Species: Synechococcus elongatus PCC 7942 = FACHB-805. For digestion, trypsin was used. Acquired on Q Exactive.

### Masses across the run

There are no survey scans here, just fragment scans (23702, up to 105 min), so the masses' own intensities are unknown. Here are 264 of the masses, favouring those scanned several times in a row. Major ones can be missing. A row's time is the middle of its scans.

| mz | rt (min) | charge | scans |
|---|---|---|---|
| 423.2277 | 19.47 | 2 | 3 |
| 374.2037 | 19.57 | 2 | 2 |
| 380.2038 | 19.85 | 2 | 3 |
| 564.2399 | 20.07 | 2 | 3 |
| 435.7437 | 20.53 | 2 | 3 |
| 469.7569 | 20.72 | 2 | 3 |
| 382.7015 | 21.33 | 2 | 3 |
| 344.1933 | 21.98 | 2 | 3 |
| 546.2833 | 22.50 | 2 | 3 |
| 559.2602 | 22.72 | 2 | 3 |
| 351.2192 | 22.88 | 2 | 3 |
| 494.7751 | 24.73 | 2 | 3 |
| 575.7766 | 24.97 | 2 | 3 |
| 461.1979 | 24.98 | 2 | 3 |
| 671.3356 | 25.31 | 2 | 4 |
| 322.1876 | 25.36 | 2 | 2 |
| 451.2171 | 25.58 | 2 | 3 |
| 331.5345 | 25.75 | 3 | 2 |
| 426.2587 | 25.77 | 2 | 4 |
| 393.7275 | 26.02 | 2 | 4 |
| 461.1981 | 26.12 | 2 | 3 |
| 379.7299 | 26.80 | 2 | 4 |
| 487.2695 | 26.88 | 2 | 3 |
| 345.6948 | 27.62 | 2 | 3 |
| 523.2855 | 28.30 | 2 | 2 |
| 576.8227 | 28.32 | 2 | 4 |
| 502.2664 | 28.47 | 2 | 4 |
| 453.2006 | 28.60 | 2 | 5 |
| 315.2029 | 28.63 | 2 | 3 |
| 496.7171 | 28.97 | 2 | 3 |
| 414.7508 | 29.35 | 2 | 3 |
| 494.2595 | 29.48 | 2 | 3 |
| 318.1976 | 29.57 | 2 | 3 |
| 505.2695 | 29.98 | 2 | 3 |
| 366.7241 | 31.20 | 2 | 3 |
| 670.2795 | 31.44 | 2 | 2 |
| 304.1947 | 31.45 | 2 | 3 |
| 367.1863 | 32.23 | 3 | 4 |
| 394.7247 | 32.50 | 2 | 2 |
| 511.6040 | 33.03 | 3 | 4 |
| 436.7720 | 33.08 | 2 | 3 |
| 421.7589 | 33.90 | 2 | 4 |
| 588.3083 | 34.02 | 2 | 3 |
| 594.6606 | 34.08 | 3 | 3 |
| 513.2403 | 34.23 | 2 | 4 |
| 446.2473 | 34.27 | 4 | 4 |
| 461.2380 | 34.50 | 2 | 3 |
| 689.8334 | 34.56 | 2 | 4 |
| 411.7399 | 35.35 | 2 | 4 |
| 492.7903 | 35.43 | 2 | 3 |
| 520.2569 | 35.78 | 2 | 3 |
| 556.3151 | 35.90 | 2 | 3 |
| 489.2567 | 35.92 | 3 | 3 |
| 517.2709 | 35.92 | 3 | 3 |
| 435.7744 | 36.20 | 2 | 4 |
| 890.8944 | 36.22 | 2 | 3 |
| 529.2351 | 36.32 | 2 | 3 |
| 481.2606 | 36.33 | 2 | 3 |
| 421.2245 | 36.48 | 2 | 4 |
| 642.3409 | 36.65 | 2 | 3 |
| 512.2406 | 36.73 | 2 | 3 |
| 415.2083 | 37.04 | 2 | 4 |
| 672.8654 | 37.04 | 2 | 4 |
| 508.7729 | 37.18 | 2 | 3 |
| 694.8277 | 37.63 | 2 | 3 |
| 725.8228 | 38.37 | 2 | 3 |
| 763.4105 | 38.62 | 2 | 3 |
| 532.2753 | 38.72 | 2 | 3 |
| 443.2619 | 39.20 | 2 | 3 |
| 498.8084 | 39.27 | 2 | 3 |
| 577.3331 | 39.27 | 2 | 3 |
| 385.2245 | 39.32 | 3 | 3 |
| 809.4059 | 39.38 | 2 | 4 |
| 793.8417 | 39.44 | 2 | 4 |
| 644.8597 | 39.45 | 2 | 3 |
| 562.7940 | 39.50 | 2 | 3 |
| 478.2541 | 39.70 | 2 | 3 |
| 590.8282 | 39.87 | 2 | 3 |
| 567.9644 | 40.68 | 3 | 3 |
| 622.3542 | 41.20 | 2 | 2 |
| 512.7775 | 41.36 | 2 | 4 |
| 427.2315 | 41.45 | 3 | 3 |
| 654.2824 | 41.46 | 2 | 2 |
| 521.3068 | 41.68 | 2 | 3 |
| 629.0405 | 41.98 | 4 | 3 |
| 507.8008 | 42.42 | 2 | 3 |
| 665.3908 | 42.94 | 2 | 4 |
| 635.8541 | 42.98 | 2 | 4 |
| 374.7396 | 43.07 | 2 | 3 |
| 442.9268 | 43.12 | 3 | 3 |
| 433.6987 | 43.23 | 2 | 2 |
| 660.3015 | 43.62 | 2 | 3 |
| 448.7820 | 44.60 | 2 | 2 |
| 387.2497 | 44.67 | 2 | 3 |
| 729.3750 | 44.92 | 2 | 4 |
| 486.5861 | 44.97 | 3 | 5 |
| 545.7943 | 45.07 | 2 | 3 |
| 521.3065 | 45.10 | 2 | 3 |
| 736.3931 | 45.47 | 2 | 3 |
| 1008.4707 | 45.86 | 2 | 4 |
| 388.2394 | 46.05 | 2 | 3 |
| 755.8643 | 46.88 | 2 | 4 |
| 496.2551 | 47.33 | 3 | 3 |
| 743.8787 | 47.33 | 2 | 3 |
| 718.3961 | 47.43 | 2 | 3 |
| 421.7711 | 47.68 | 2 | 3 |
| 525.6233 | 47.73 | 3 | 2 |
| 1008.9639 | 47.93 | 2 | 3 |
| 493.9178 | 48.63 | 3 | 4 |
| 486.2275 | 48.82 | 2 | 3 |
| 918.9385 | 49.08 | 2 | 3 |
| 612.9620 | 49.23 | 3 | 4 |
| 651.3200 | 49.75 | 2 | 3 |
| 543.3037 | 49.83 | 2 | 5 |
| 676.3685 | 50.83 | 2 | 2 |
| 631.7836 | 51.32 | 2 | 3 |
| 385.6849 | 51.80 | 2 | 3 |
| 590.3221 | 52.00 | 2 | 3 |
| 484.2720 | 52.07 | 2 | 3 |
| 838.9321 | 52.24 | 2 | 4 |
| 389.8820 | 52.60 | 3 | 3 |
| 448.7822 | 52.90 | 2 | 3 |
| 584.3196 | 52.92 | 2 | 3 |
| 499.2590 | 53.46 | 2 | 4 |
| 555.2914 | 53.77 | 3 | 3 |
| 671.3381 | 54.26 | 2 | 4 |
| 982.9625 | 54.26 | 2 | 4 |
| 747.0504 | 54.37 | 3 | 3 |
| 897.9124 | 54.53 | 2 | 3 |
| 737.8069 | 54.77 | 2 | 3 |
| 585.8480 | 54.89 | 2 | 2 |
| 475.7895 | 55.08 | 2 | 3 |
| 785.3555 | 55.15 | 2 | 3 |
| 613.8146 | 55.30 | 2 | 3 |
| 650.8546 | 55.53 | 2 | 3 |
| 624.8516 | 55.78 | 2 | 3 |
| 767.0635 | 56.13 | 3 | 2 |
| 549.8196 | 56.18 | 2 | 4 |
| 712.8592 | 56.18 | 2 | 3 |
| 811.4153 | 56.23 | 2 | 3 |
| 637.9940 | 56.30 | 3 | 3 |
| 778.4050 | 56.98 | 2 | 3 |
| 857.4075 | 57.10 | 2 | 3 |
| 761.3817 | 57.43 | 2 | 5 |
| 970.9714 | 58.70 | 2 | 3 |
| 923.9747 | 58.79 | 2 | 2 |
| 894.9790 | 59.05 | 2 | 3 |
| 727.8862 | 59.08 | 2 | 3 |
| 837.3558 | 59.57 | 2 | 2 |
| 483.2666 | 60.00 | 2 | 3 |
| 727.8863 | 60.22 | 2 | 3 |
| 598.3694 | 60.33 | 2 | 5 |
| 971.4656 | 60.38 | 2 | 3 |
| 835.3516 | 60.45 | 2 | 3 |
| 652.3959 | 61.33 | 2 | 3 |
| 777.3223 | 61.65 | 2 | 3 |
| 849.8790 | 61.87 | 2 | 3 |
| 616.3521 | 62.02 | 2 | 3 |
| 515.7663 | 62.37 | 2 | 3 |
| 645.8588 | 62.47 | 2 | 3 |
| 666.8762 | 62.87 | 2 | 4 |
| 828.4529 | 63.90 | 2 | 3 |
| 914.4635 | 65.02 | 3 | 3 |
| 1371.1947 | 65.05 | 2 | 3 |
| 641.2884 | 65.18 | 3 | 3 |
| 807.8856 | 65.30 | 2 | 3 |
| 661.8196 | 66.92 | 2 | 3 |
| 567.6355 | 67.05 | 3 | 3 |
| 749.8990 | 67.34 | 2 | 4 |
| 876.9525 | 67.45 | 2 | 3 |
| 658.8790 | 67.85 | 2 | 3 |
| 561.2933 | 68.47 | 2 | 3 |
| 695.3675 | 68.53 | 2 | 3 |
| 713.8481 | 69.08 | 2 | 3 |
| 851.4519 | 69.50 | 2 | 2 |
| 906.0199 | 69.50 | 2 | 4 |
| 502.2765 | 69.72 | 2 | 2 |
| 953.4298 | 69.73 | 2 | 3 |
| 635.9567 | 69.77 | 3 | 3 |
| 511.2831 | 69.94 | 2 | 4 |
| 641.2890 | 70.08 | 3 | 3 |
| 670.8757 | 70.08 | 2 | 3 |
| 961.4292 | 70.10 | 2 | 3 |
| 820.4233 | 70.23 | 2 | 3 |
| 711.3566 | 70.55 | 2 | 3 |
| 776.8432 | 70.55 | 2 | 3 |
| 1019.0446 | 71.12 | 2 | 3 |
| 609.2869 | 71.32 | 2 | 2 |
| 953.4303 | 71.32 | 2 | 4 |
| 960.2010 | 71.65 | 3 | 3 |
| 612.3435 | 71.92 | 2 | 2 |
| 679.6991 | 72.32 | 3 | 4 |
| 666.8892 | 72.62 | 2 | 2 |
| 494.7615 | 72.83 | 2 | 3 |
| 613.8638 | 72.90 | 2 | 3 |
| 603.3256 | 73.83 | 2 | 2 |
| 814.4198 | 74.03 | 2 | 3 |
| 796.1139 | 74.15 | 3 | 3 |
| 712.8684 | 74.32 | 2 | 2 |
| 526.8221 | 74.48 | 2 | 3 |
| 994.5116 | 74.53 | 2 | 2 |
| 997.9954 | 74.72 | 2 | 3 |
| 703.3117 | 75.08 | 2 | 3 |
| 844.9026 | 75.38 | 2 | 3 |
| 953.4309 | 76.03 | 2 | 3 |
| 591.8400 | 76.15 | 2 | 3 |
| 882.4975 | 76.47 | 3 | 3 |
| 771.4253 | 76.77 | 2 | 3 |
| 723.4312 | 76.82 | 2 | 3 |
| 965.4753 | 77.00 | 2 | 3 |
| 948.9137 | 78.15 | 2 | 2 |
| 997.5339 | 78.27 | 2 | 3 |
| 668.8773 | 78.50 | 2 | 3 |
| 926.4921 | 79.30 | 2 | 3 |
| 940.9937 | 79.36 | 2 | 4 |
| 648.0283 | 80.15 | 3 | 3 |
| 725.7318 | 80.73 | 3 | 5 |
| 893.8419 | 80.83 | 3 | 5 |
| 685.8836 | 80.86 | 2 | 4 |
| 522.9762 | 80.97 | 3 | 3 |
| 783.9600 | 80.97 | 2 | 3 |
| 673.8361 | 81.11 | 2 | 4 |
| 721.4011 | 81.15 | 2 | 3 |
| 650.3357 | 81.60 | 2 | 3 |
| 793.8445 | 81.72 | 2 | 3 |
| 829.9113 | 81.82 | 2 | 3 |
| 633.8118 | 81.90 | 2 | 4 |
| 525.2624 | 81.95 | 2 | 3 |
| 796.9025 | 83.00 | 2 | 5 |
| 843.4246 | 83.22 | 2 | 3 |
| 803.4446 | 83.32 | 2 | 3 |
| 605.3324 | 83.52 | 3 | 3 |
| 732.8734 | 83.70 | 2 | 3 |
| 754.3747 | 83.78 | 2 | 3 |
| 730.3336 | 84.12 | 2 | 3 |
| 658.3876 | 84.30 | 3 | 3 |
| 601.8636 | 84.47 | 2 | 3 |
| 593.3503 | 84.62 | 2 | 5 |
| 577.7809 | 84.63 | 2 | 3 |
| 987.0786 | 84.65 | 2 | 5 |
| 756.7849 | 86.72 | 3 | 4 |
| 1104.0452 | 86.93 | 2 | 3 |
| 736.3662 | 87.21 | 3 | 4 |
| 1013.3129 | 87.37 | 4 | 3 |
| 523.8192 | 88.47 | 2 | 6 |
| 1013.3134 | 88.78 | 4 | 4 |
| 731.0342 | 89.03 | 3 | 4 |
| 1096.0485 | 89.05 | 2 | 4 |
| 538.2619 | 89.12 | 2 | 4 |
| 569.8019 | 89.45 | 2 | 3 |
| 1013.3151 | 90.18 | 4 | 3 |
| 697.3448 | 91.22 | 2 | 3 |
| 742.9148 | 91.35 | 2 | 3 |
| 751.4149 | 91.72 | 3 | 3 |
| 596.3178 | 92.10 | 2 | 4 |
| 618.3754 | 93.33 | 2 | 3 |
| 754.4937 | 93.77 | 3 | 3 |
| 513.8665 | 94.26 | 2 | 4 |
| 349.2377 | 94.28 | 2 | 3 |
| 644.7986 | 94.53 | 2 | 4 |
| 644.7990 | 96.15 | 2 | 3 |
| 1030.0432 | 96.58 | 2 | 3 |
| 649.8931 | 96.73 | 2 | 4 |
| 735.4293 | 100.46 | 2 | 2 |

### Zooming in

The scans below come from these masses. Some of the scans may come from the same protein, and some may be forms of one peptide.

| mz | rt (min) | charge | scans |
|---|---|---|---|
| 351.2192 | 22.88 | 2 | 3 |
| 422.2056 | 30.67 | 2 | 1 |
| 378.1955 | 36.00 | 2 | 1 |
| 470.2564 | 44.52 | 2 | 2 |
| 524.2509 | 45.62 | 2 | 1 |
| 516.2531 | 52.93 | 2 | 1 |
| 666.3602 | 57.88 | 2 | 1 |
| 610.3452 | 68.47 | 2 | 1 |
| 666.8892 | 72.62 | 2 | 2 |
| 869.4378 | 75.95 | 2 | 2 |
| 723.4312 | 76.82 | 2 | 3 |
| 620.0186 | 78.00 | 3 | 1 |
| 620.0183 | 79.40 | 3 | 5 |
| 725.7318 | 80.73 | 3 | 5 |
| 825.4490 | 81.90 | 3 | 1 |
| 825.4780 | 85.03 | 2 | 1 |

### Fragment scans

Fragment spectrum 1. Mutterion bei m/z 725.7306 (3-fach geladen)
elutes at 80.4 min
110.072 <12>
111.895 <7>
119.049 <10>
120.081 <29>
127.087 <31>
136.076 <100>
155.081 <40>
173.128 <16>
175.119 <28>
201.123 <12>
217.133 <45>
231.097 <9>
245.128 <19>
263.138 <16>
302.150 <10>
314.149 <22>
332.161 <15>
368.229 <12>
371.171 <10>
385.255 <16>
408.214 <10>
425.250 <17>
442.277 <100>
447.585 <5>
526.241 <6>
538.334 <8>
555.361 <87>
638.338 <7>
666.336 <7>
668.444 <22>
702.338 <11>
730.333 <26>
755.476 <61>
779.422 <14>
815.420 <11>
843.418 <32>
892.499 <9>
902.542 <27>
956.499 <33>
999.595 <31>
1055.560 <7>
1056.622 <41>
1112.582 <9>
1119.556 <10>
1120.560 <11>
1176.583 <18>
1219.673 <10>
Fragment annotation: y(4) (442.277), immonium Y (136.076), y(5) (555.361), y(7) (755.476), internal-PF-CO (217.133), y(10) (1056.622), internal-GP (155.081), b(9) (956.499), b(8) (843.418), internal-GP-CO (127.087), y(9) (999.595), immonium F (120.081), y(1) (175.119), y(8) (902.542), b(7) (730.333), internal-PFS-H2O (314.149), y(6) (668.444), internal-PF (245.128), b(11) (1176.583), y(4)-NH3 (425.250), y(3) (385.255), internal-SI-CO (173.128), internal-PFS (332.161), b(8)-CH4SO (779.422), y(3)-NH3 (368.229), immonium H (110.072), internal-SI (201.123), a(7) (702.338), a(8) (815.420), b(10) M+1 (1120.560), y(11) (1219.673), b(10) (1119.556), internal-GPF (302.150), b(4)-H2O (371.171), b(9)-CH4SO (892.499), b(11)-CH4SO (1112.582), y(5)-NH3 (538.334), b(10)-CH4SO (1055.560), b(7)-CH4SO (666.336), b(5) (526.241)
Best match: IGM[+15.9949]AHGFLLYGPFSILGPLR
Certainty: very strong, 98%
Source protein: Photosystem I reaction center subunit XI (psaL, P95822)

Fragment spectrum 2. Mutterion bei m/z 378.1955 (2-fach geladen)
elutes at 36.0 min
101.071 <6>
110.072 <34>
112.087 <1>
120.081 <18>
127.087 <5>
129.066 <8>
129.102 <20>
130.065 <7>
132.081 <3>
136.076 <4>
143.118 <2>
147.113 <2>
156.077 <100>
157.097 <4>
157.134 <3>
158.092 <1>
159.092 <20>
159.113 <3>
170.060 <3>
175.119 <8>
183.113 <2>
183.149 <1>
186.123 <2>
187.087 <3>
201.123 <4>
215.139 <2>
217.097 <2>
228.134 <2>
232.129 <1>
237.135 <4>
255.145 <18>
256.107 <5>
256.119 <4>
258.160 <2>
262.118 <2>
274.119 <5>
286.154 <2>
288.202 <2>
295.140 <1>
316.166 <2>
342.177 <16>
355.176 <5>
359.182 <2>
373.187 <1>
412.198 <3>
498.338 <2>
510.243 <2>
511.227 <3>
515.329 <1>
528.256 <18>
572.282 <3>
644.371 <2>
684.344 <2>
Fragment annotation: y(1) (156.077), immonium H (110.072), internal-GV-CO (129.102), immonium W (159.092), y(2) (255.145), y(4) (528.256), y(3) (342.177), b(2) (129.066), a(2) (101.071), internal-WS-H2O (256.107), internal-WS (274.119), internal-VWS-H2O (355.176), y(2)-H2O (237.135), internal-GV (157.097), y(4)-H2O (510.243), internal-VW-CO (258.160), b(3) (228.134), internal-VW (286.154), y(6) (684.344), internal-VWS (373.187)
Best match: AGVWSVH
Certainty: very strong, 99%
Source protein: Photosystem I reaction center subunit XI (psaL, P95822)

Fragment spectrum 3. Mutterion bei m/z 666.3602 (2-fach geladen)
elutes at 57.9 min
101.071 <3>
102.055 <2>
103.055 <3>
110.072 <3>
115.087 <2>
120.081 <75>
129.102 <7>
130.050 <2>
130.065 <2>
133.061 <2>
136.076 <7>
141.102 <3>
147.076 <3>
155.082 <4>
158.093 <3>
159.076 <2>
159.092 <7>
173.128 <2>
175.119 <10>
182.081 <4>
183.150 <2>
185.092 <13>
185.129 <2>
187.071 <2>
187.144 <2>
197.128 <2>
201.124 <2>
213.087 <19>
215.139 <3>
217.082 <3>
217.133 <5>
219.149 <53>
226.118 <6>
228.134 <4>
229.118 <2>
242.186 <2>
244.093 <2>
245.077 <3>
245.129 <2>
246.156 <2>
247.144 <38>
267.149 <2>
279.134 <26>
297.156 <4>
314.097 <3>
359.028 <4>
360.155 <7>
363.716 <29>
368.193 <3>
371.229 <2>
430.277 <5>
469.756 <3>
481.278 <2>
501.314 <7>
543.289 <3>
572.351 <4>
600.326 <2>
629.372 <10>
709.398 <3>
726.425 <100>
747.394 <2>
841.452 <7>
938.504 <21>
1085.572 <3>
Fragment annotation: y(8) (726.425), immonium F (120.081), a(2) (219.149), b(2) (247.144), y(8)(2+) (363.716), y(10) (938.504), internal-PD (213.087), internal-PD-CO (185.092), y(1) (175.119), y(7) (629.372), y(9) (841.452), internal-FPD (360.155), y(5) (501.314), internal-PGA (226.118), y(4) (430.277), internal-FP-CO (217.133), internal-PG (155.082), y(6) (572.351), internal-PGAA (297.156), y(11) (1085.572), y(10)(2+) (469.756), internal-PGAAA (368.193), y(11)(2+) (543.289), y(1)-NH3 (158.093), y(8)-NH3 (709.398), internal-FP (245.129), y(2) (246.156), internal-AL (185.129), internal-PGAAAL (481.278)
Best match: VFFPDPGAAALAR
Certainty: very strong, 99%
Source protein: DUF1995 domain-containing protein (Synpcc7942_1930, Q31LV9)

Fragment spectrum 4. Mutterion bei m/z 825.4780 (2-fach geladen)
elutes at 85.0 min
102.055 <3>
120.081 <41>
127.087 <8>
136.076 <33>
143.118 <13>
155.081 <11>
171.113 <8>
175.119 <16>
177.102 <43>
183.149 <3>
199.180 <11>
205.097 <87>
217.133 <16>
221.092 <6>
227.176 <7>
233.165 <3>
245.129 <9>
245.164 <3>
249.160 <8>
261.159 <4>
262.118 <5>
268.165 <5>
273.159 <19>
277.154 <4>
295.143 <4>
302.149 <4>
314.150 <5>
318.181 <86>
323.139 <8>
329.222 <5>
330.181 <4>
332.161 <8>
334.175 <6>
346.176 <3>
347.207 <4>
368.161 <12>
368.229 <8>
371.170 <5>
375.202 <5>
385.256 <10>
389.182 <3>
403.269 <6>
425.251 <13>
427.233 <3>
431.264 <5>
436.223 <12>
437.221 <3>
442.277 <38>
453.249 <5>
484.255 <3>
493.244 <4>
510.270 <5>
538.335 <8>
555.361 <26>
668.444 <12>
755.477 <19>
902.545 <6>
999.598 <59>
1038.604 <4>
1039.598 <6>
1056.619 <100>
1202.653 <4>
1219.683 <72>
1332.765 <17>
Compared with scan 1, the neutral mass is about 525.23 Da lighter. Recurring here: scan 1's y(4), y(5), y(6), y(7), y(8), y(9), y(10) and y(11). Moved by the same mass: scan 1's b(7) to 205.097 (b(2) here), b(8) to 318.181 (b(3) here), b(9) to 431.264 (b(4) here).
Fragment annotation: y(10) (1056.619), b(2) (205.097), b(3) (318.181), y(11) (1219.683), y(9) (999.598), a(2) (177.102), immonium F (120.081), y(4) (442.277), immonium Y (136.076), y(5) (555.361), y(7) (755.477), y(12) (1332.765), y(1) (175.119), internal-PF-CO (217.133), y(4)-NH3 (425.251), internal-LG-CO (143.118), y(6) (668.444), internal-GP (155.081), internal-LL-CO (199.180), y(3) (385.256), internal-PF (245.129), internal-PFS (332.161), internal-LY-CO (249.160), internal-LG (171.113), y(3)-NH3 (368.229), internal-GP-CO (127.087), y(5)-NH3 (538.335), internal-LL (227.176), y(10)-NH3 (1039.598), internal-YG (221.092), y(8) (902.545), a(4) (403.269), internal-LYG (334.175), internal-PFS-H2O (314.150), b(4) (431.264), internal-LGP (268.165), internal-LY (277.154), y(10)-H2O (1038.604), internal-FL (261.159), y(11)-NH3 (1202.653), internal-GPF (302.149), internal-FL-CO (233.165), internal-GPFS (389.182)
Best match: GFLLYGPFSILGPLR
Certainty: very strong, 99%
Source protein: Photosystem I reaction center subunit XI (psaL, P95822)

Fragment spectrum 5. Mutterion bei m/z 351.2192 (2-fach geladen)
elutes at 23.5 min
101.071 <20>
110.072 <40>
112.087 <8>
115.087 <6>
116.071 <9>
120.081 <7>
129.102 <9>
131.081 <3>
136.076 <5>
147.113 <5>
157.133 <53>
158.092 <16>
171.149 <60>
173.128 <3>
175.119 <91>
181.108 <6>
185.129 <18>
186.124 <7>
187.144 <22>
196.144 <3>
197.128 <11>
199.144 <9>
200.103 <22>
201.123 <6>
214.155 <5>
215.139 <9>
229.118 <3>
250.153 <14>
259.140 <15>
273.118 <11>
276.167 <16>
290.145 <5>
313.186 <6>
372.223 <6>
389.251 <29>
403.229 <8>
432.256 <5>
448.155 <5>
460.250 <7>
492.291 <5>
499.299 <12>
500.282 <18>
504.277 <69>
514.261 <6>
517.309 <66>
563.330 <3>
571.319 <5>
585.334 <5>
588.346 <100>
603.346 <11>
Fragment annotation: y(6) (588.346), y(1) (175.119), y(5) (517.309), a(2) (157.133), y(3) (389.251), internal-AAG (200.103), internal-LT-CO (187.144), y(5)-NH3 (500.282), b(2) (185.129), y(1)-NH3 (158.092), y(2) (276.167), y(2)-NH3 (259.140), y(5)-H2O(2+) (250.153), y(5)-H2O (499.299), internal-LT-H2O (197.128), internal-LT (215.139), immonium R-NH3 (112.087), y(3)-NH3 (372.223), b(4) (313.186), y(6)-NH3 (571.319)
Best match: LAAGLTR
Certainty: very strong, 98%
Source protein: DUF1995 domain-containing protein (Synpcc7942_1930, Q31LV9)

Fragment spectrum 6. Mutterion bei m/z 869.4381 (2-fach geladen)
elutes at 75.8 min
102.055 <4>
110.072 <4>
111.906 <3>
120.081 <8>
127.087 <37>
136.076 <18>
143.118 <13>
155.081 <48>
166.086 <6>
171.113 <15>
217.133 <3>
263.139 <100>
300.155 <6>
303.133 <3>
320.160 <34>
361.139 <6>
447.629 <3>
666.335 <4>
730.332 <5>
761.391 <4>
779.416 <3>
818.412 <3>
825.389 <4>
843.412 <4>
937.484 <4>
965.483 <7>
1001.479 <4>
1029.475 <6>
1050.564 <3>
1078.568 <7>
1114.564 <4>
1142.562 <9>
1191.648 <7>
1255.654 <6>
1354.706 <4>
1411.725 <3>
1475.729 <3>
Fragment annotation: y(2) (263.139), internal-GP (155.081), internal-GP-CO (127.087), y(3) (320.160), immonium Y (136.076), b(2) (171.113), a(2) (143.118), b(11) (1142.562), immonium F (120.081), b(11)-CH4SO (1078.568), b(12)-CH4SO (1191.648), b(10)-CH4SO (965.483), b(10) (1029.475), b(3) (300.155), y(1) (166.086), b(12) (1255.654), b(8)-CH4SO (761.391), b(13)-CH4SO (1354.706), b(8) (825.389), immonium E (102.055), immonium H (110.072), a(11) (1114.564), b(9)-CH4SO (818.412), b(14) (1475.729)
Best match: GLEIGM[+15.9949]AHGFLLYGPF
Certainty: very strong, 99%
Source protein: Photosystem I reaction center subunit XI (psaL, P95822)

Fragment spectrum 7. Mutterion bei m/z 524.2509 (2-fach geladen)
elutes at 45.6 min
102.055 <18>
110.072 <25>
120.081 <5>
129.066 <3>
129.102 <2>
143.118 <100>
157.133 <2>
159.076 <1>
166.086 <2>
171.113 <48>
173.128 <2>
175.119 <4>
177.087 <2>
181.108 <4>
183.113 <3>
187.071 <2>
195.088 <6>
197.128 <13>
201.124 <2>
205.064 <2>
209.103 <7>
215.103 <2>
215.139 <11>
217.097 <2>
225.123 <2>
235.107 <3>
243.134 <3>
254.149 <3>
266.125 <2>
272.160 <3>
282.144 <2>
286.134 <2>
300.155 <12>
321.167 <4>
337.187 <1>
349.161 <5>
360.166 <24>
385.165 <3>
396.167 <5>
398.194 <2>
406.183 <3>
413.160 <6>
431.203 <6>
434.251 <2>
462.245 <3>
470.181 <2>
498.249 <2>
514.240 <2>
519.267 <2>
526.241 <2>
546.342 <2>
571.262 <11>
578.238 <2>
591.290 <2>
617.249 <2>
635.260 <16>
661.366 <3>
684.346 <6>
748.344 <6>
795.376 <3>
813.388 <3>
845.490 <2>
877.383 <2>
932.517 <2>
Relative to scan 6, this peptide measures about 690.37 Da lighter. Shared peaks include scan 6's b(2), b(3) and y(1).
Fragment annotation: a(2) (143.118), b(2) (171.113), immonium H (110.072), y(3) (360.166), immonium E (102.055), y(6) (635.260), b(3) (300.155), internal-LE-CO (215.139), y(6)-CH4SO (571.262), internal-AH (209.103), y(4) (431.203), internal-GM[+15.9949]AH (413.160), y(7)-CH4SO (684.346), internal-HG (195.088), y(7) (748.344), immonium F (120.081), internal-AH-CO (181.108), a(3) (272.160), y(8)-CH4SO (813.388), internal-LE (243.134), y(8) (877.383), internal-LE-H2O (225.123), b(3)-H2O (282.144), y(1) (166.086), y(5)-CH4SO (514.240), internal-AHG (266.125), y(5) (578.238), internal-GM[+15.9949] (205.064)
Best match: GLEIGM[+15.9949]AHGF
Certainty: very strong, 99%
Source protein: Photosystem I reaction center subunit XI (psaL, P95822)

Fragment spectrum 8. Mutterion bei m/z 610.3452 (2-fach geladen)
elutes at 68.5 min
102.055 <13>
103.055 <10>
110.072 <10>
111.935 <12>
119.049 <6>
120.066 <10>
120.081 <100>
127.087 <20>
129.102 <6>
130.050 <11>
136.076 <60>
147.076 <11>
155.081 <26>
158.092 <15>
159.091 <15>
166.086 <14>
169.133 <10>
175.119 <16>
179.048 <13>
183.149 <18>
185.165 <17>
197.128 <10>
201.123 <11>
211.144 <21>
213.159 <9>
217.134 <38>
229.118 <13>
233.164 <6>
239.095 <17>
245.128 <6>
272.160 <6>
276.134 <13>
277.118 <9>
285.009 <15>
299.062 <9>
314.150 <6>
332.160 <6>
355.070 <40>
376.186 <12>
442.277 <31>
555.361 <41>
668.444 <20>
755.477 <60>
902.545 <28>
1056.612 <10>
Against scan 4, the neutral mass is about 430.27 Da lighter. Recurring here: that scan's y(1), y(4), y(5), y(6), y(7), y(8) and y(10).
Fragment annotation: immonium F (120.081), immonium Y (136.076), y(7) (755.477), y(5) (555.361), internal-PF-CO (217.134), y(4) (442.277), y(8) (902.545), internal-GP (155.081), internal-PL (211.144), internal-GP-CO (127.087), y(6) (668.444), internal-PL-CO (183.149), y(1) (175.119), y(1)-NH3 (158.092), internal-SI (201.123), y(10) (1056.612), internal-PF (245.128), internal-PFS (332.160), internal-PFS-H2O (314.150)
Best match: YGPFSILGPLR
Certainty: very strong, 99%
Source protein: Photosystem I reaction center subunit XI (psaL, P95822)

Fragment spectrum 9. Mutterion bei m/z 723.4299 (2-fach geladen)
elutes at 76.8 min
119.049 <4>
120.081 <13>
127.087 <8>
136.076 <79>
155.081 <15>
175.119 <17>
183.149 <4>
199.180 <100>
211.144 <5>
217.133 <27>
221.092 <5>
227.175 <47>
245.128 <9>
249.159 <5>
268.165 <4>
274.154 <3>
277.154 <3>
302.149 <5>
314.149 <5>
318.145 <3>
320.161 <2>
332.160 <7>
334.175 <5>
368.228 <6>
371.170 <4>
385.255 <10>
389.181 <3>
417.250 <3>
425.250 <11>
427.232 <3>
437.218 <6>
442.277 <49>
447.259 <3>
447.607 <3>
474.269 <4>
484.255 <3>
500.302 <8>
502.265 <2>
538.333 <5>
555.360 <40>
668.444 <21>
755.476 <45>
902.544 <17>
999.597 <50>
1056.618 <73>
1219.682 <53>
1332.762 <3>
Against scan 4, this peptide measures about 204.10 Da lighter. Recurring here: scan 4's y(5), y(6), y(7), y(8), y(9), y(10), y(11) and y(12). Moved by the same mass: that scan's b(4) to 227.175 (b(2) here).
Fragment annotation: a(2) (199.180), immonium Y (136.076), y(10) (1056.618), y(11) (1219.682), y(9) (999.597), y(4) (442.277), b(2) (227.175), y(7) (755.476), y(5) (555.360), internal-PF-CO (217.133), y(6) (668.444), y(1) (175.119), y(8) (902.544), internal-GP (155.081), immonium F (120.081), y(4)-NH3 (425.250), y(3) (385.255), internal-PF (245.128), internal-GP-CO (127.087), y(9)(2+) (500.302), internal-PFS (332.160), y(3)-NH3 (368.228), internal-PFS-H2O (314.149), internal-LYG (334.175), y(5)-NH3 (538.333), internal-PL (211.144), internal-GPF (302.149), internal-YG (221.092), internal-LY-CO (249.159), internal-LGP (268.165), internal-PL-CO (183.149), internal-YGP (318.145), y(12) (1332.762), internal-GPFS (389.181), internal-LY (277.154), b(4) (447.259)
Best match: LLYGPFSILGPLR
Certainty: very strong, 99%
Source protein: Photosystem I reaction center subunit XI (psaL, P95822)

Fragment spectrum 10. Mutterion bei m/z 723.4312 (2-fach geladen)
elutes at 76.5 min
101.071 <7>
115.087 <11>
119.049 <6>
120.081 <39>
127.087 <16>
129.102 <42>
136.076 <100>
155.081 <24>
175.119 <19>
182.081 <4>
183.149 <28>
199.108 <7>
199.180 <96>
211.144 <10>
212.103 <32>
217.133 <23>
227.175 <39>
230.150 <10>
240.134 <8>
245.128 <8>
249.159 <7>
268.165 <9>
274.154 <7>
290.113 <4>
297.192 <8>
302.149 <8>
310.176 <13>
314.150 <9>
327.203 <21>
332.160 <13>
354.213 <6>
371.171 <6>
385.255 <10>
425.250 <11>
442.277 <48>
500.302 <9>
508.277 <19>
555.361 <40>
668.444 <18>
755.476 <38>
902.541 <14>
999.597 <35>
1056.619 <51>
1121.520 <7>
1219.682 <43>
The same precursor as scan 9 and at about the same time. Shared peaks include that scan's y(5), y(6), y(7), y(8), y(9), y(9)(2+), y(10) and y(11).
Fragment annotation: immonium Y (136.076), a(2) (199.180), y(10) (1056.619), y(4) (442.277), y(11) (1219.682), y(5) (555.361), immonium F (120.081), b(2) (227.175), y(7) (755.476), y(9) (999.597), internal-PL-CO (183.149), internal-GP (155.081), internal-PF-CO (217.133), y(1) (175.119), y(6) (668.444), internal-GP-CO (127.087), y(8) (902.541), internal-PFS (332.160), y(4)-NH3 (425.250), internal-PL (211.144), y(3) (385.255), y(9)(2+) (500.302), internal-PFS-H2O (314.150), internal-LGP (268.165), internal-PF (245.128), internal-GPF (302.149)
Best match: LLYGPFSILGPLR
Certainty: very strong, 99%
Source protein: Photosystem I reaction center subunit XI (psaL, P95822)

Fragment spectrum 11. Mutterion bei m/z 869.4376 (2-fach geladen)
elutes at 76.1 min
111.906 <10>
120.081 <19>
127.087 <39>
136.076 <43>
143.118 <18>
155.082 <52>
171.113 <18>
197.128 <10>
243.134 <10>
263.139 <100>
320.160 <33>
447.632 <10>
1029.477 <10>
Same precursor as scan 6 and at about the same time. Shared peaks include scan 6's b(2), b(10), y(2) and y(3).
Fragment annotation: y(2) (263.139), internal-GP (155.082), immonium Y (136.076), internal-GP-CO (127.087), y(3) (320.160), immonium F (120.081), a(2) (143.118), b(2) (171.113), b(10) (1029.477), internal-LE (243.134)
Best match: GLEIGM[+15.9949]AHGFLLYGPF
Certainty: strong, 90%
Source protein: Photosystem I reaction center subunit XI (psaL, P95822)

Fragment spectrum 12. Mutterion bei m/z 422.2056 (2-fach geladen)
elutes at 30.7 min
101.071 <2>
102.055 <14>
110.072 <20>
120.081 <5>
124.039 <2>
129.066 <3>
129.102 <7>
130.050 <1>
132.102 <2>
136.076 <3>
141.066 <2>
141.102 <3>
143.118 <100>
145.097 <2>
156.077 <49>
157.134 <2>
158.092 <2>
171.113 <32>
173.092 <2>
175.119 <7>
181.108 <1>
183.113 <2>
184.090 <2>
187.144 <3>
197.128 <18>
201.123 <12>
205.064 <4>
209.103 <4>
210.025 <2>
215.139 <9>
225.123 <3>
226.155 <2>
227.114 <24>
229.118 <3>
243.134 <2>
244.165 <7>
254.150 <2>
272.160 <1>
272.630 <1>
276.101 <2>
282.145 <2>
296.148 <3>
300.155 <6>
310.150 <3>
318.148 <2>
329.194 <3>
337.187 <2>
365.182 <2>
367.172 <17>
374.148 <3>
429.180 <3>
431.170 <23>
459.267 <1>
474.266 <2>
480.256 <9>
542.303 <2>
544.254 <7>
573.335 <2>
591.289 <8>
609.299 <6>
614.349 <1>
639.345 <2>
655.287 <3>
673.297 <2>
Against scan 7, the neutral mass is about 204.09 Da lighter. Shared peaks include that scan's b(2) and b(3). Shifted by that mass: scan 7's y(3) to 156.077 (y(1) here), y(4) to 227.114 (y(2) here), y(5) to 374.148 (y(3) here), y(6) to 431.170 (y(4) here), y(7) to 544.254 (y(5) here).
Fragment annotation: a(2) (143.118), y(1) (156.077), b(2) (171.113), y(2) (227.114), y(4) (431.170), immonium H (110.072), y(4)-CH4SO (367.172), immonium E (102.055), internal-LE-CO (215.139), y(5)-CH4SO (480.256), y(5) (544.254), b(3) (300.155), y(6)-CH4SO (609.299), internal-GM[+15.9949] (205.064), y(2)-H2O (209.103), internal-LE-H2O (225.123), y(6)-H2O (655.287), y(3)-CH4SO (310.150), y(3) (374.148), internal-GM[+15.9949]A (276.101), internal-IGM[+15.9949] (318.148), y(6) (673.297), internal-LE (243.134), b(3)-H2O (282.145), a(3) (272.160), y(5)(2+) (272.630)
Best match: GLEIGM[+15.9949]AH
Certainty: very strong, 99%
Source protein: Photosystem I reaction center subunit XI (psaL, P95822)

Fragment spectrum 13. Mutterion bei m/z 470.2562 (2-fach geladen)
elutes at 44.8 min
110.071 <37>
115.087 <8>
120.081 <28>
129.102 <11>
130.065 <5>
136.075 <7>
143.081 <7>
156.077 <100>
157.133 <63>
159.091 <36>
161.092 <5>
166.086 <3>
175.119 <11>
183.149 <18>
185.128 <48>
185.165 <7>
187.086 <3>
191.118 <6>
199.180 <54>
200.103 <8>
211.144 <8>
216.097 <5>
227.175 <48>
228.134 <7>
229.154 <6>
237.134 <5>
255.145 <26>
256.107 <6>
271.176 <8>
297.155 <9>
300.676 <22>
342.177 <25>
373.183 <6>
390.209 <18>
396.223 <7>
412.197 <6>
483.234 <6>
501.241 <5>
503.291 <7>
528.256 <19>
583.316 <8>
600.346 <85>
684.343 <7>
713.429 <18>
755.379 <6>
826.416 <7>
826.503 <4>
Against scan 2, this peptide measures about 184.12 Da heavier. Recurring here: scan 2's y(1), y(2), y(3), y(4) and y(6).
Fragment annotation: y(1) (156.077), a(2) (157.133), b(2) (185.128), immonium H (110.071), immonium W (159.091), y(2) (255.145), y(3) (342.177), y(4) (528.256), internal-AA-CO (115.087), internal-AAG (200.103), y(6) (684.343), y(8) (826.416), internal-AGV (228.134), internal-AA (143.081), y(7) (755.379), y(2)-H2O (237.134)
Best match: IAAGVWSVH
Certainty: very strong, 99%
Source protein: Photosystem I reaction center subunit XI (psaL, P95822)

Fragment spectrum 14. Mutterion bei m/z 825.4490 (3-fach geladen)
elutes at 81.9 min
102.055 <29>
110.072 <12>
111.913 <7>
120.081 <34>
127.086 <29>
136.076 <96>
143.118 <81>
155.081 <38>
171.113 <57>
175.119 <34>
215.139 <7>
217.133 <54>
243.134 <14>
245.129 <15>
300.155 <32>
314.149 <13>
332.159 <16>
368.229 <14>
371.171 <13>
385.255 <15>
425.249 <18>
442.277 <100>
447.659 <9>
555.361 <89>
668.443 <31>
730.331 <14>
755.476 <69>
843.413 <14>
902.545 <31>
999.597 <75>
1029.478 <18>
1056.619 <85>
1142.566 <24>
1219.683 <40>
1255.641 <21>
Against scan 1, this peptide measures about 299.16 Da heavier. Recurring here: that scan's y(4), y(5), y(6), y(7), y(8), y(9), y(10) and y(11). Shifted by that mass: scan 1's b(7) to 1029.478 (b(10) here), b(8) to 1142.566 (b(11) here), b(9) to 1255.641 (b(12) here).
Fragment annotation: y(4) (442.277), immonium Y (136.076), y(5) (555.361), y(10) (1056.619), a(2) (143.118), y(9) (999.597), y(7) (755.476), b(2) (171.113), internal-PF-CO (217.133), y(11) (1219.683), internal-GP (155.081), immonium F (120.081), y(1) (175.119), b(3) (300.155), y(8) (902.545), y(6) (668.443), immonium E (102.055), internal-GP-CO (127.086), b(11) (1142.566), b(12) (1255.641), y(4)-NH3 (425.249), b(10) (1029.478), internal-PFS (332.159), y(3) (385.255), internal-PF (245.129), y(3)-NH3 (368.229), internal-LE (243.134), internal-PFS-H2O (314.149), immonium H (110.072), internal-LE-CO (215.139)
Best match: GLEIGM[+15.9949]AHGFLLYGPFSILGPLR
Certainty: very strong, 98%
Source protein: Photosystem I reaction center subunit XI (psaL, P95822)

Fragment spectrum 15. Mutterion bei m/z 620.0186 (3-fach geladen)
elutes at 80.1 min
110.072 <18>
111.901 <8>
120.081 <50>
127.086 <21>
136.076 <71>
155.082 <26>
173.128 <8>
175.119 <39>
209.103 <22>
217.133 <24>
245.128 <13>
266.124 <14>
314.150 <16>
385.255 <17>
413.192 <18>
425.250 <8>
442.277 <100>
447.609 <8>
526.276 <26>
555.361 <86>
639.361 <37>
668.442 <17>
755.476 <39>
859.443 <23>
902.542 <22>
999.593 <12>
Compared with scan 4, the neutral mass is about 208.09 Da heavier. Recurring here: that scan's y(1), y(3), y(4), y(5), y(6), y(7), y(8) and y(9). Moved by the same mass: that scan's b(2) to 413.192 (b(4) here), b(3) to 526.276 (b(5) here), b(4) to 639.361 (b(6) here).
Fragment annotation: y(4) (442.277), y(5) (555.361), immonium Y (136.076), immonium F (120.081), y(1) (175.119), y(7) (755.476), b(6) (639.361), internal-GP (155.082), b(5) (526.276), internal-PF-CO (217.133), b(8) (859.443), y(8) (902.542), b(2) (209.103), internal-GP-CO (127.086), immonium H (110.072), b(4) (413.192), y(6) (668.442), y(3) (385.255), b(3) (266.124), internal-PF (245.128), y(9) (999.593), y(4)-NH3 (425.250)
Best match: AHGFLLYGPFSILGPLR
Certainty: very strong, 99%
Source protein: Photosystem I reaction center subunit XI (psaL, P95822)

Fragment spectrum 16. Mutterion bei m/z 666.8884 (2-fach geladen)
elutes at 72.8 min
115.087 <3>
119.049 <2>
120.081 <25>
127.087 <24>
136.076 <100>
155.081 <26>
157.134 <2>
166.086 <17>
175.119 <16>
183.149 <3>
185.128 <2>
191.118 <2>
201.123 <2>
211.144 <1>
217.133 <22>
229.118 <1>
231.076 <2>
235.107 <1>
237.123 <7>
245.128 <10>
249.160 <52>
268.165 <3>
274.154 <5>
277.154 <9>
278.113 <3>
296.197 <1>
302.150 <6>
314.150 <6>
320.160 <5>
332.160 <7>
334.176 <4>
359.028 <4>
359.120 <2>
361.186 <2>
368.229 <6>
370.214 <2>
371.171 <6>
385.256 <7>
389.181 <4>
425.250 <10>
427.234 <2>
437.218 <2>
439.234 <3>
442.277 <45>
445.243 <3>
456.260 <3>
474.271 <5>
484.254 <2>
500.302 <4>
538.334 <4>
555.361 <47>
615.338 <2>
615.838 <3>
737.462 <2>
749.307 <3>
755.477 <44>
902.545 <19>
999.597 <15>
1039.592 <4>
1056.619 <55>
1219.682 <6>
Against scan 9, this peptide measures about 113.08 Da lighter. The peaks in common include scan 9's y(4), y(5), y(7), y(8), y(9), y(9)(2+), y(10) and y(11). Moved by the same mass: that scan's b(4) to 334.176 (b(3) here).
Fragment annotation: immonium Y (136.076), y(10) (1056.619), a(2) (249.160), y(5) (555.361), y(4) (442.277), y(7) (755.477), internal-GP (155.081), immonium F (120.081), internal-GP-CO (127.087), internal-PF-CO (217.133), y(8) (902.545), y(1) (175.119), y(9) (999.597), y(4)-NH3 (425.250), internal-PF (245.128), b(2) (277.154), y(3) (385.256), internal-PFS (332.160), internal-GPF (302.150), y(11) (1219.682), y(3)-NH3 (368.229), internal-PFS-H2O (314.150), internal-GPFS (389.181), b(3) (334.176), y(5)-NH3 (538.334), y(10)-NH3 (1039.592), y(9)(2+) (500.302), internal-PL-CO (183.149), internal-LGP (268.165), internal-PFSI (445.243), y(7)-H2O (737.462), internal-SI (201.123), internal-FS (235.107), internal-PL (211.144)
Best match: LYGPFSILGPLR
Certainty: very strong, 99%
Source protein: Photosystem I reaction center subunit XI (psaL, P95822)

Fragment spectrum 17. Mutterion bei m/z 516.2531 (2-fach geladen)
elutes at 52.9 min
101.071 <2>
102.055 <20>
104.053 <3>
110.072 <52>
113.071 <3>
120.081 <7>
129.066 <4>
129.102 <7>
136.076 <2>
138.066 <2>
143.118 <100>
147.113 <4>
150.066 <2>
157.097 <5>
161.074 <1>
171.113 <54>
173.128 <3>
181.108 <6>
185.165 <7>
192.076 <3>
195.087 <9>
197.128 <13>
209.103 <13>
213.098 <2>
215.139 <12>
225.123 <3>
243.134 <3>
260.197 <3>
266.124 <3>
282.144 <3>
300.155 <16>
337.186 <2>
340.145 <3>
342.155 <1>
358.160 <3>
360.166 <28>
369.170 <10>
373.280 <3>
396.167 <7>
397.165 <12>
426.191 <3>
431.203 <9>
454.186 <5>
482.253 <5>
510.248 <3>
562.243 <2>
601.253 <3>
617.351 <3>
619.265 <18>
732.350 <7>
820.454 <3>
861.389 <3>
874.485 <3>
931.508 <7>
Relative to scan 7, this peptide measures about 16.00 Da lighter. Recurring here: scan 7's b(2), b(3), y(3) and y(4). Shifted by that mass: scan 7's y(5) to 562.243, y(6) to 619.265, y(7) to 732.350, y(8) to 861.389.
Fragment annotation: a(2) (143.118), b(2) (171.113), immonium H (110.072), y(3) (360.166), immonium E (102.055), y(6) (619.265), b(3) (300.155), internal-AH (209.103), internal-LE-CO (215.139), internal-GMAH (397.165), internal-HG (195.087), y(4) (431.203), y(7) (732.350), immonium F (120.081), internal-AH-CO (181.108), internal-LE (243.134), internal-AHG (266.124), internal-LE-H2O (225.123), internal-MAH (340.145), y(8) (861.389), b(3)-H2O (282.144), immonium M (104.053), y(5) (562.243), y(3)-H2O (342.155)
Best match: GLEIGMAHGF
Certainty: very strong, 99%
Source protein: Photosystem I reaction center subunit XI (psaL, P95822)

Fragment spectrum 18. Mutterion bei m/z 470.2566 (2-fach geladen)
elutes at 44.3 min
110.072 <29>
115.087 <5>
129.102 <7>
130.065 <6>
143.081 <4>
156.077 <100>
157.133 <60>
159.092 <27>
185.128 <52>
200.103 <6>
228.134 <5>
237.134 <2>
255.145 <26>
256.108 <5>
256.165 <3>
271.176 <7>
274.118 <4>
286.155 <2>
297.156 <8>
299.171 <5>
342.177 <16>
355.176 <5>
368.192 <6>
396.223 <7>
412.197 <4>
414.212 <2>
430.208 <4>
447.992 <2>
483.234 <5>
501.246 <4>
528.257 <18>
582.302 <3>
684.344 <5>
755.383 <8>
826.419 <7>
Same precursor as scan 13 and at about the same time. Recurring here: scan 13's b(2), y(1), y(2), y(3), y(4), y(6), y(7) and y(8).
Fragment annotation: y(1) (156.077), a(2) (157.133), b(2) (185.128), immonium H (110.072), immonium W (159.092), y(2) (255.145), y(4) (528.257), y(3) (342.177), y(7) (755.383), y(8) (826.419), internal-AAG (200.103), internal-AA-CO (115.087), internal-AAGV (299.171), y(6) (684.344), internal-WS-H2O (256.108), internal-AGV (228.134), internal-WS (274.118), internal-AA (143.081), internal-GVWS (430.208), b(3) (256.165), internal-AGVW (414.212), internal-VW (286.155), y(2)-H2O (237.134)
Best match: IAAGVWSVH
Certainty: very strong, 99%
Source protein: Photosystem I reaction center subunit XI (psaL, P95822)

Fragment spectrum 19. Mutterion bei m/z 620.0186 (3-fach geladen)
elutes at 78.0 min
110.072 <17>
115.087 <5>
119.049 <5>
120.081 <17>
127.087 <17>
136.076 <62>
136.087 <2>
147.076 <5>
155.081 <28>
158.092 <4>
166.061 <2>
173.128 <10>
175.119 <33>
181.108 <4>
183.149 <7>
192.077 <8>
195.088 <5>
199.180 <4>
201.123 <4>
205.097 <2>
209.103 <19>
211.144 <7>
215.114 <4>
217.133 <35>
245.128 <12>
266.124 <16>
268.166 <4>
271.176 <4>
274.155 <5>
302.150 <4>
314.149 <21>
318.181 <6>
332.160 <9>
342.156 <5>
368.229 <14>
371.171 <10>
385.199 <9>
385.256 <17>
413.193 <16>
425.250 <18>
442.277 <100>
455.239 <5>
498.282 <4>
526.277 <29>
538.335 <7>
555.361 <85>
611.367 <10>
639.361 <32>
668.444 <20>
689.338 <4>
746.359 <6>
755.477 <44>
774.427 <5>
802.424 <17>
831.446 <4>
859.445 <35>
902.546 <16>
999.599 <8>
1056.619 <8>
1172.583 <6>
Same precursor as scan 15, but 2 min earlier. The peaks in common include scan 15's y(1), y(3), y(4), y(5), y(6), y(7), y(8) and y(9).
Fragment annotation: y(4) (442.277), y(5) (555.361), immonium Y (136.076), y(7) (755.477), internal-PF-CO (217.133), b(8) (859.445), y(1) (175.119), b(6) (639.361), b(5) (526.277), internal-GP (155.081), internal-PFS-H2O (314.149), y(6) (668.444), b(2) (209.103), y(4)-NH3 (425.250), immonium F (120.081), internal-GP-CO (127.087), y(3) (385.256), b(7) (802.424), immonium H (110.072), y(8) (902.546), b(3) (266.124), b(4) (413.193), y(3)-NH3 (368.229), internal-PF (245.128), internal-SI-CO (173.128), a(6) (611.367), a(4) (385.199), internal-PFS (332.160), y(10) (1056.619), y(9) (999.599), internal-PL-CO (183.149), internal-PL (211.144), y(5)-NH3 (538.335), b(11)-H2O (1172.583), internal-GFL (318.181), internal-HGFL (455.239), internal-HG (195.088), internal-HGF (342.156), a(7) (774.427), a(8) (831.446), a(5) (498.282), internal-LGP (268.166), y(2)-NH3 (271.176), internal-GPF (302.150), y(1)-NH3 (158.092), internal-SI (201.123), a(2) (181.108), internal-GF (205.097)
Best match: AHGFLLYGPFSILGPLR
Certainty: very strong, 99%
Source protein: Photosystem I reaction center subunit XI (psaL, P95822)

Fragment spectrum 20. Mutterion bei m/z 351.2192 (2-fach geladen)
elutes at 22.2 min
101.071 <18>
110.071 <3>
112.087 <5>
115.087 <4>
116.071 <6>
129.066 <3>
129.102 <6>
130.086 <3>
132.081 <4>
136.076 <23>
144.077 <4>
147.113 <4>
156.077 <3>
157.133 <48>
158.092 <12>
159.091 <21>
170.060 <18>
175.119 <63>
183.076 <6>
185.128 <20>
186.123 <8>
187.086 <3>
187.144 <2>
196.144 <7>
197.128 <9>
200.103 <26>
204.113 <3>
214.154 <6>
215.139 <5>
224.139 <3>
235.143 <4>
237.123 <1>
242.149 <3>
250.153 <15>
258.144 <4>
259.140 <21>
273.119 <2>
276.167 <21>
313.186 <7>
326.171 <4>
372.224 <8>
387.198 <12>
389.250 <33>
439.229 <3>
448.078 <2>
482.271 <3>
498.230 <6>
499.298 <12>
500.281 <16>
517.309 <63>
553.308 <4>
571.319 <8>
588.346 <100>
Same precursor as scan 5. The peaks in common include scan 5's b(2), b(4), y(1), y(2), y(3), y(5) and y(6).
Fragment annotation: y(6) (588.346), y(1) (175.119), y(5) (517.309), a(2) (157.133), y(3) (389.250), internal-AAG (200.103), y(2) (276.167), y(2)-NH3 (259.140), b(2) (185.128), internal-AG-CO (101.071), y(5)-NH3 (500.281), y(5)-H2O(2+) (250.153), y(1)-NH3 (158.092), y(5)-H2O (499.298), internal-LT-H2O (197.128), y(3)-NH3 (372.224), y(6)-NH3 (571.319), b(4) (313.186), internal-LT (215.139), immonium R-NH3 (112.087), internal-AG (129.066), internal-AGL (242.149), internal-LT-CO (187.144)
Best match: LAAGLTR
Certainty: strong, 95%
Source protein: DUF1995 domain-containing protein (Synpcc7942_1930, Q31LV9)

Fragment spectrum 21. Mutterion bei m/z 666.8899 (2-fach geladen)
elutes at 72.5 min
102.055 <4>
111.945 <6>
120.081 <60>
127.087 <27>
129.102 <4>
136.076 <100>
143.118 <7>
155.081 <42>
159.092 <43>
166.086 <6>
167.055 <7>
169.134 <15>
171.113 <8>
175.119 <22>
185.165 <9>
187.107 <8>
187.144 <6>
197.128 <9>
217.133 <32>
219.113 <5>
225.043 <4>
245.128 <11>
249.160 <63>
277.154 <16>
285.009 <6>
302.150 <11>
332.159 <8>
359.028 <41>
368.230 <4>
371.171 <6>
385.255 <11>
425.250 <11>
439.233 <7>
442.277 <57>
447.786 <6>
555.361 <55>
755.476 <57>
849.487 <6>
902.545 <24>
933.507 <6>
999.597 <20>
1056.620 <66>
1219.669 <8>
Same precursor as scan 16 and at about the same time. The peaks in common include scan 16's y(1), y(3), y(4), y(5), y(7), y(8), y(9) and y(10).
Fragment annotation: immonium Y (136.076), y(10) (1056.620), a(2) (249.160), immonium F (120.081), y(7) (755.476), y(4) (442.277), y(5) (555.361), internal-GP (155.081), internal-PF-CO (217.133), internal-GP-CO (127.087), y(8) (902.545), y(1) (175.119), y(9) (999.597), b(2) (277.154), internal-GPF (302.150), internal-PF (245.128), y(4)-NH3 (425.250), y(3) (385.255), internal-LG (171.113), internal-PFS (332.159), internal-LG-CO (143.118), y(3)-NH3 (368.230)
Best match: LYGPFSILGPLR
Certainty: very strong, 99%
Source protein: Photosystem I reaction center subunit XI (psaL, P95822)

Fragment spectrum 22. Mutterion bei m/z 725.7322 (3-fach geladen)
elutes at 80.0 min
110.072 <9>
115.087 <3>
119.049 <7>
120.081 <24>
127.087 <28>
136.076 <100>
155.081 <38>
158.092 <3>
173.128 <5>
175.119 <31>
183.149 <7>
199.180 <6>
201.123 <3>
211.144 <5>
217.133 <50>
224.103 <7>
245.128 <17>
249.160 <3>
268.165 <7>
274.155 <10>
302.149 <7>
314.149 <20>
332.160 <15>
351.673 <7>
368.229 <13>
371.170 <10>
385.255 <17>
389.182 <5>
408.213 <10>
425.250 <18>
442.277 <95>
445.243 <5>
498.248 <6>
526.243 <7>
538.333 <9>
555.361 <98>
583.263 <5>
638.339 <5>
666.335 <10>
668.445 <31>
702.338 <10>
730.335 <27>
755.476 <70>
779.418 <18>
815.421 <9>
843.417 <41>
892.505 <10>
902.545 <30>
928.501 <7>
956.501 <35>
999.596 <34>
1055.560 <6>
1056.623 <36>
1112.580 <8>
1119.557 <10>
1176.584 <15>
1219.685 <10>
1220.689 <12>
Same precursor as scan 1 and at about the same time. The peaks in common include scan 1's y(4), y(5), y(6), y(7), y(8), y(9), y(10) and y(11).
Fragment annotation: immonium Y (136.076), y(5) (555.361), y(4) (442.277), y(7) (755.476), internal-PF-CO (217.133), b(8) (843.417), internal-GP (155.081), y(10) (1056.623), b(9) (956.501), y(9) (999.596), y(6) (668.445), y(1) (175.119), y(8) (902.545), internal-GP-CO (127.087), b(7) (730.335), immonium F (120.081), internal-PFS-H2O (314.149), y(4)-NH3 (425.250), b(8)-CH4SO (779.418), y(3) (385.255), internal-PF (245.128), b(11) (1176.584), internal-PFS (332.160), y(3)-NH3 (368.229), y(11) M+1 (1220.689), b(4)-H2O (371.170), y(11) (1219.685), b(10) (1119.557), b(7)-CH4SO (666.335), a(7) (702.338), b(9)-CH4SO (892.505), a(8) (815.421), immonium H (110.072), y(5)-NH3 (538.333), b(11)-CH4SO (1112.580), internal-LGP (268.165), b(5) (526.243), internal-GPF (302.149), a(9) (928.501), internal-PL-CO (183.149), b(10)-CH4SO (1055.560), a(5) (498.248), internal-PL (211.144), b(4) (389.182), internal-SI-CO (173.128), internal-PFSI (445.243), b(6) (583.263), internal-SI (201.123), y(1)-NH3 (158.092)
Best match: IGM[+15.9949]AHGFLLYGPFSILGPLR
Certainty: very strong, 99%
Source protein: Photosystem I reaction center subunit XI (psaL, P95822)

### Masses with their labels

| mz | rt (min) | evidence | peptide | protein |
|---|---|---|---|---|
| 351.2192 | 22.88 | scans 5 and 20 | LAAGLTR | DUF1995 domain-containing protein (Q31LV9) |
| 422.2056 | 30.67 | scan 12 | GLEIGM[+15.9949]AH | psaL |
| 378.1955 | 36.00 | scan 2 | AGVWSVH | psaL |
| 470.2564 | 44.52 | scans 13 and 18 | IAAGVWSVH | psaL |
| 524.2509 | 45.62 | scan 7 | GLEIGM[+15.9949]AHGF | psaL |
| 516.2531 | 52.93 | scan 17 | GLEIGMAHGF | psaL |
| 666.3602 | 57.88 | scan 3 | VFFPDPGAAALAR | DUF1995 domain-containing protein (Q31LV9) |
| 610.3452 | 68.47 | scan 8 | YGPFSILGPLR | psaL |
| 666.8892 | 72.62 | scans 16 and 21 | LYGPFSILGPLR | psaL |
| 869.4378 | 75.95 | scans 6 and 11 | GLEIGM[+15.9949]AHGFLLYGPF | psaL |
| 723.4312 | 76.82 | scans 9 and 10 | LLYGPFSILGPLR | psaL |
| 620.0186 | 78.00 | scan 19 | AHGFLLYGPFSILGPLR | psaL |
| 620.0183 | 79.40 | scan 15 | AHGFLLYGPFSILGPLR | psaL |
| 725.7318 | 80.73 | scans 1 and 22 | IGM[+15.9949]AHGFLLYGPFSILGPLR | psaL |
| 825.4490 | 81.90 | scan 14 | GLEIGM[+15.9949]AHGFLLYGPFSILGPLR | psaL |
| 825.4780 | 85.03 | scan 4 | GFLLYGPFSILGPLR | psaL |

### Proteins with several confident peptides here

- Scans 1, 2, 4, 6, 7, 8, 9, 10, 11, 12, 13, 14, 15, 16, 17, 18, 19, 21 and 22: 12 peptides of Photosystem I reaction center subunit XI (psaL, P95822). These scans cover residues 47-69 and 158-166 of its 166 residues.
- Scans 3, 5 and 20: 2 peptides of DUF1995 domain-containing protein (Synpcc7942_1930, Q31LV9). These scans cover residues 23-29 and 61-73 of its 247 residues.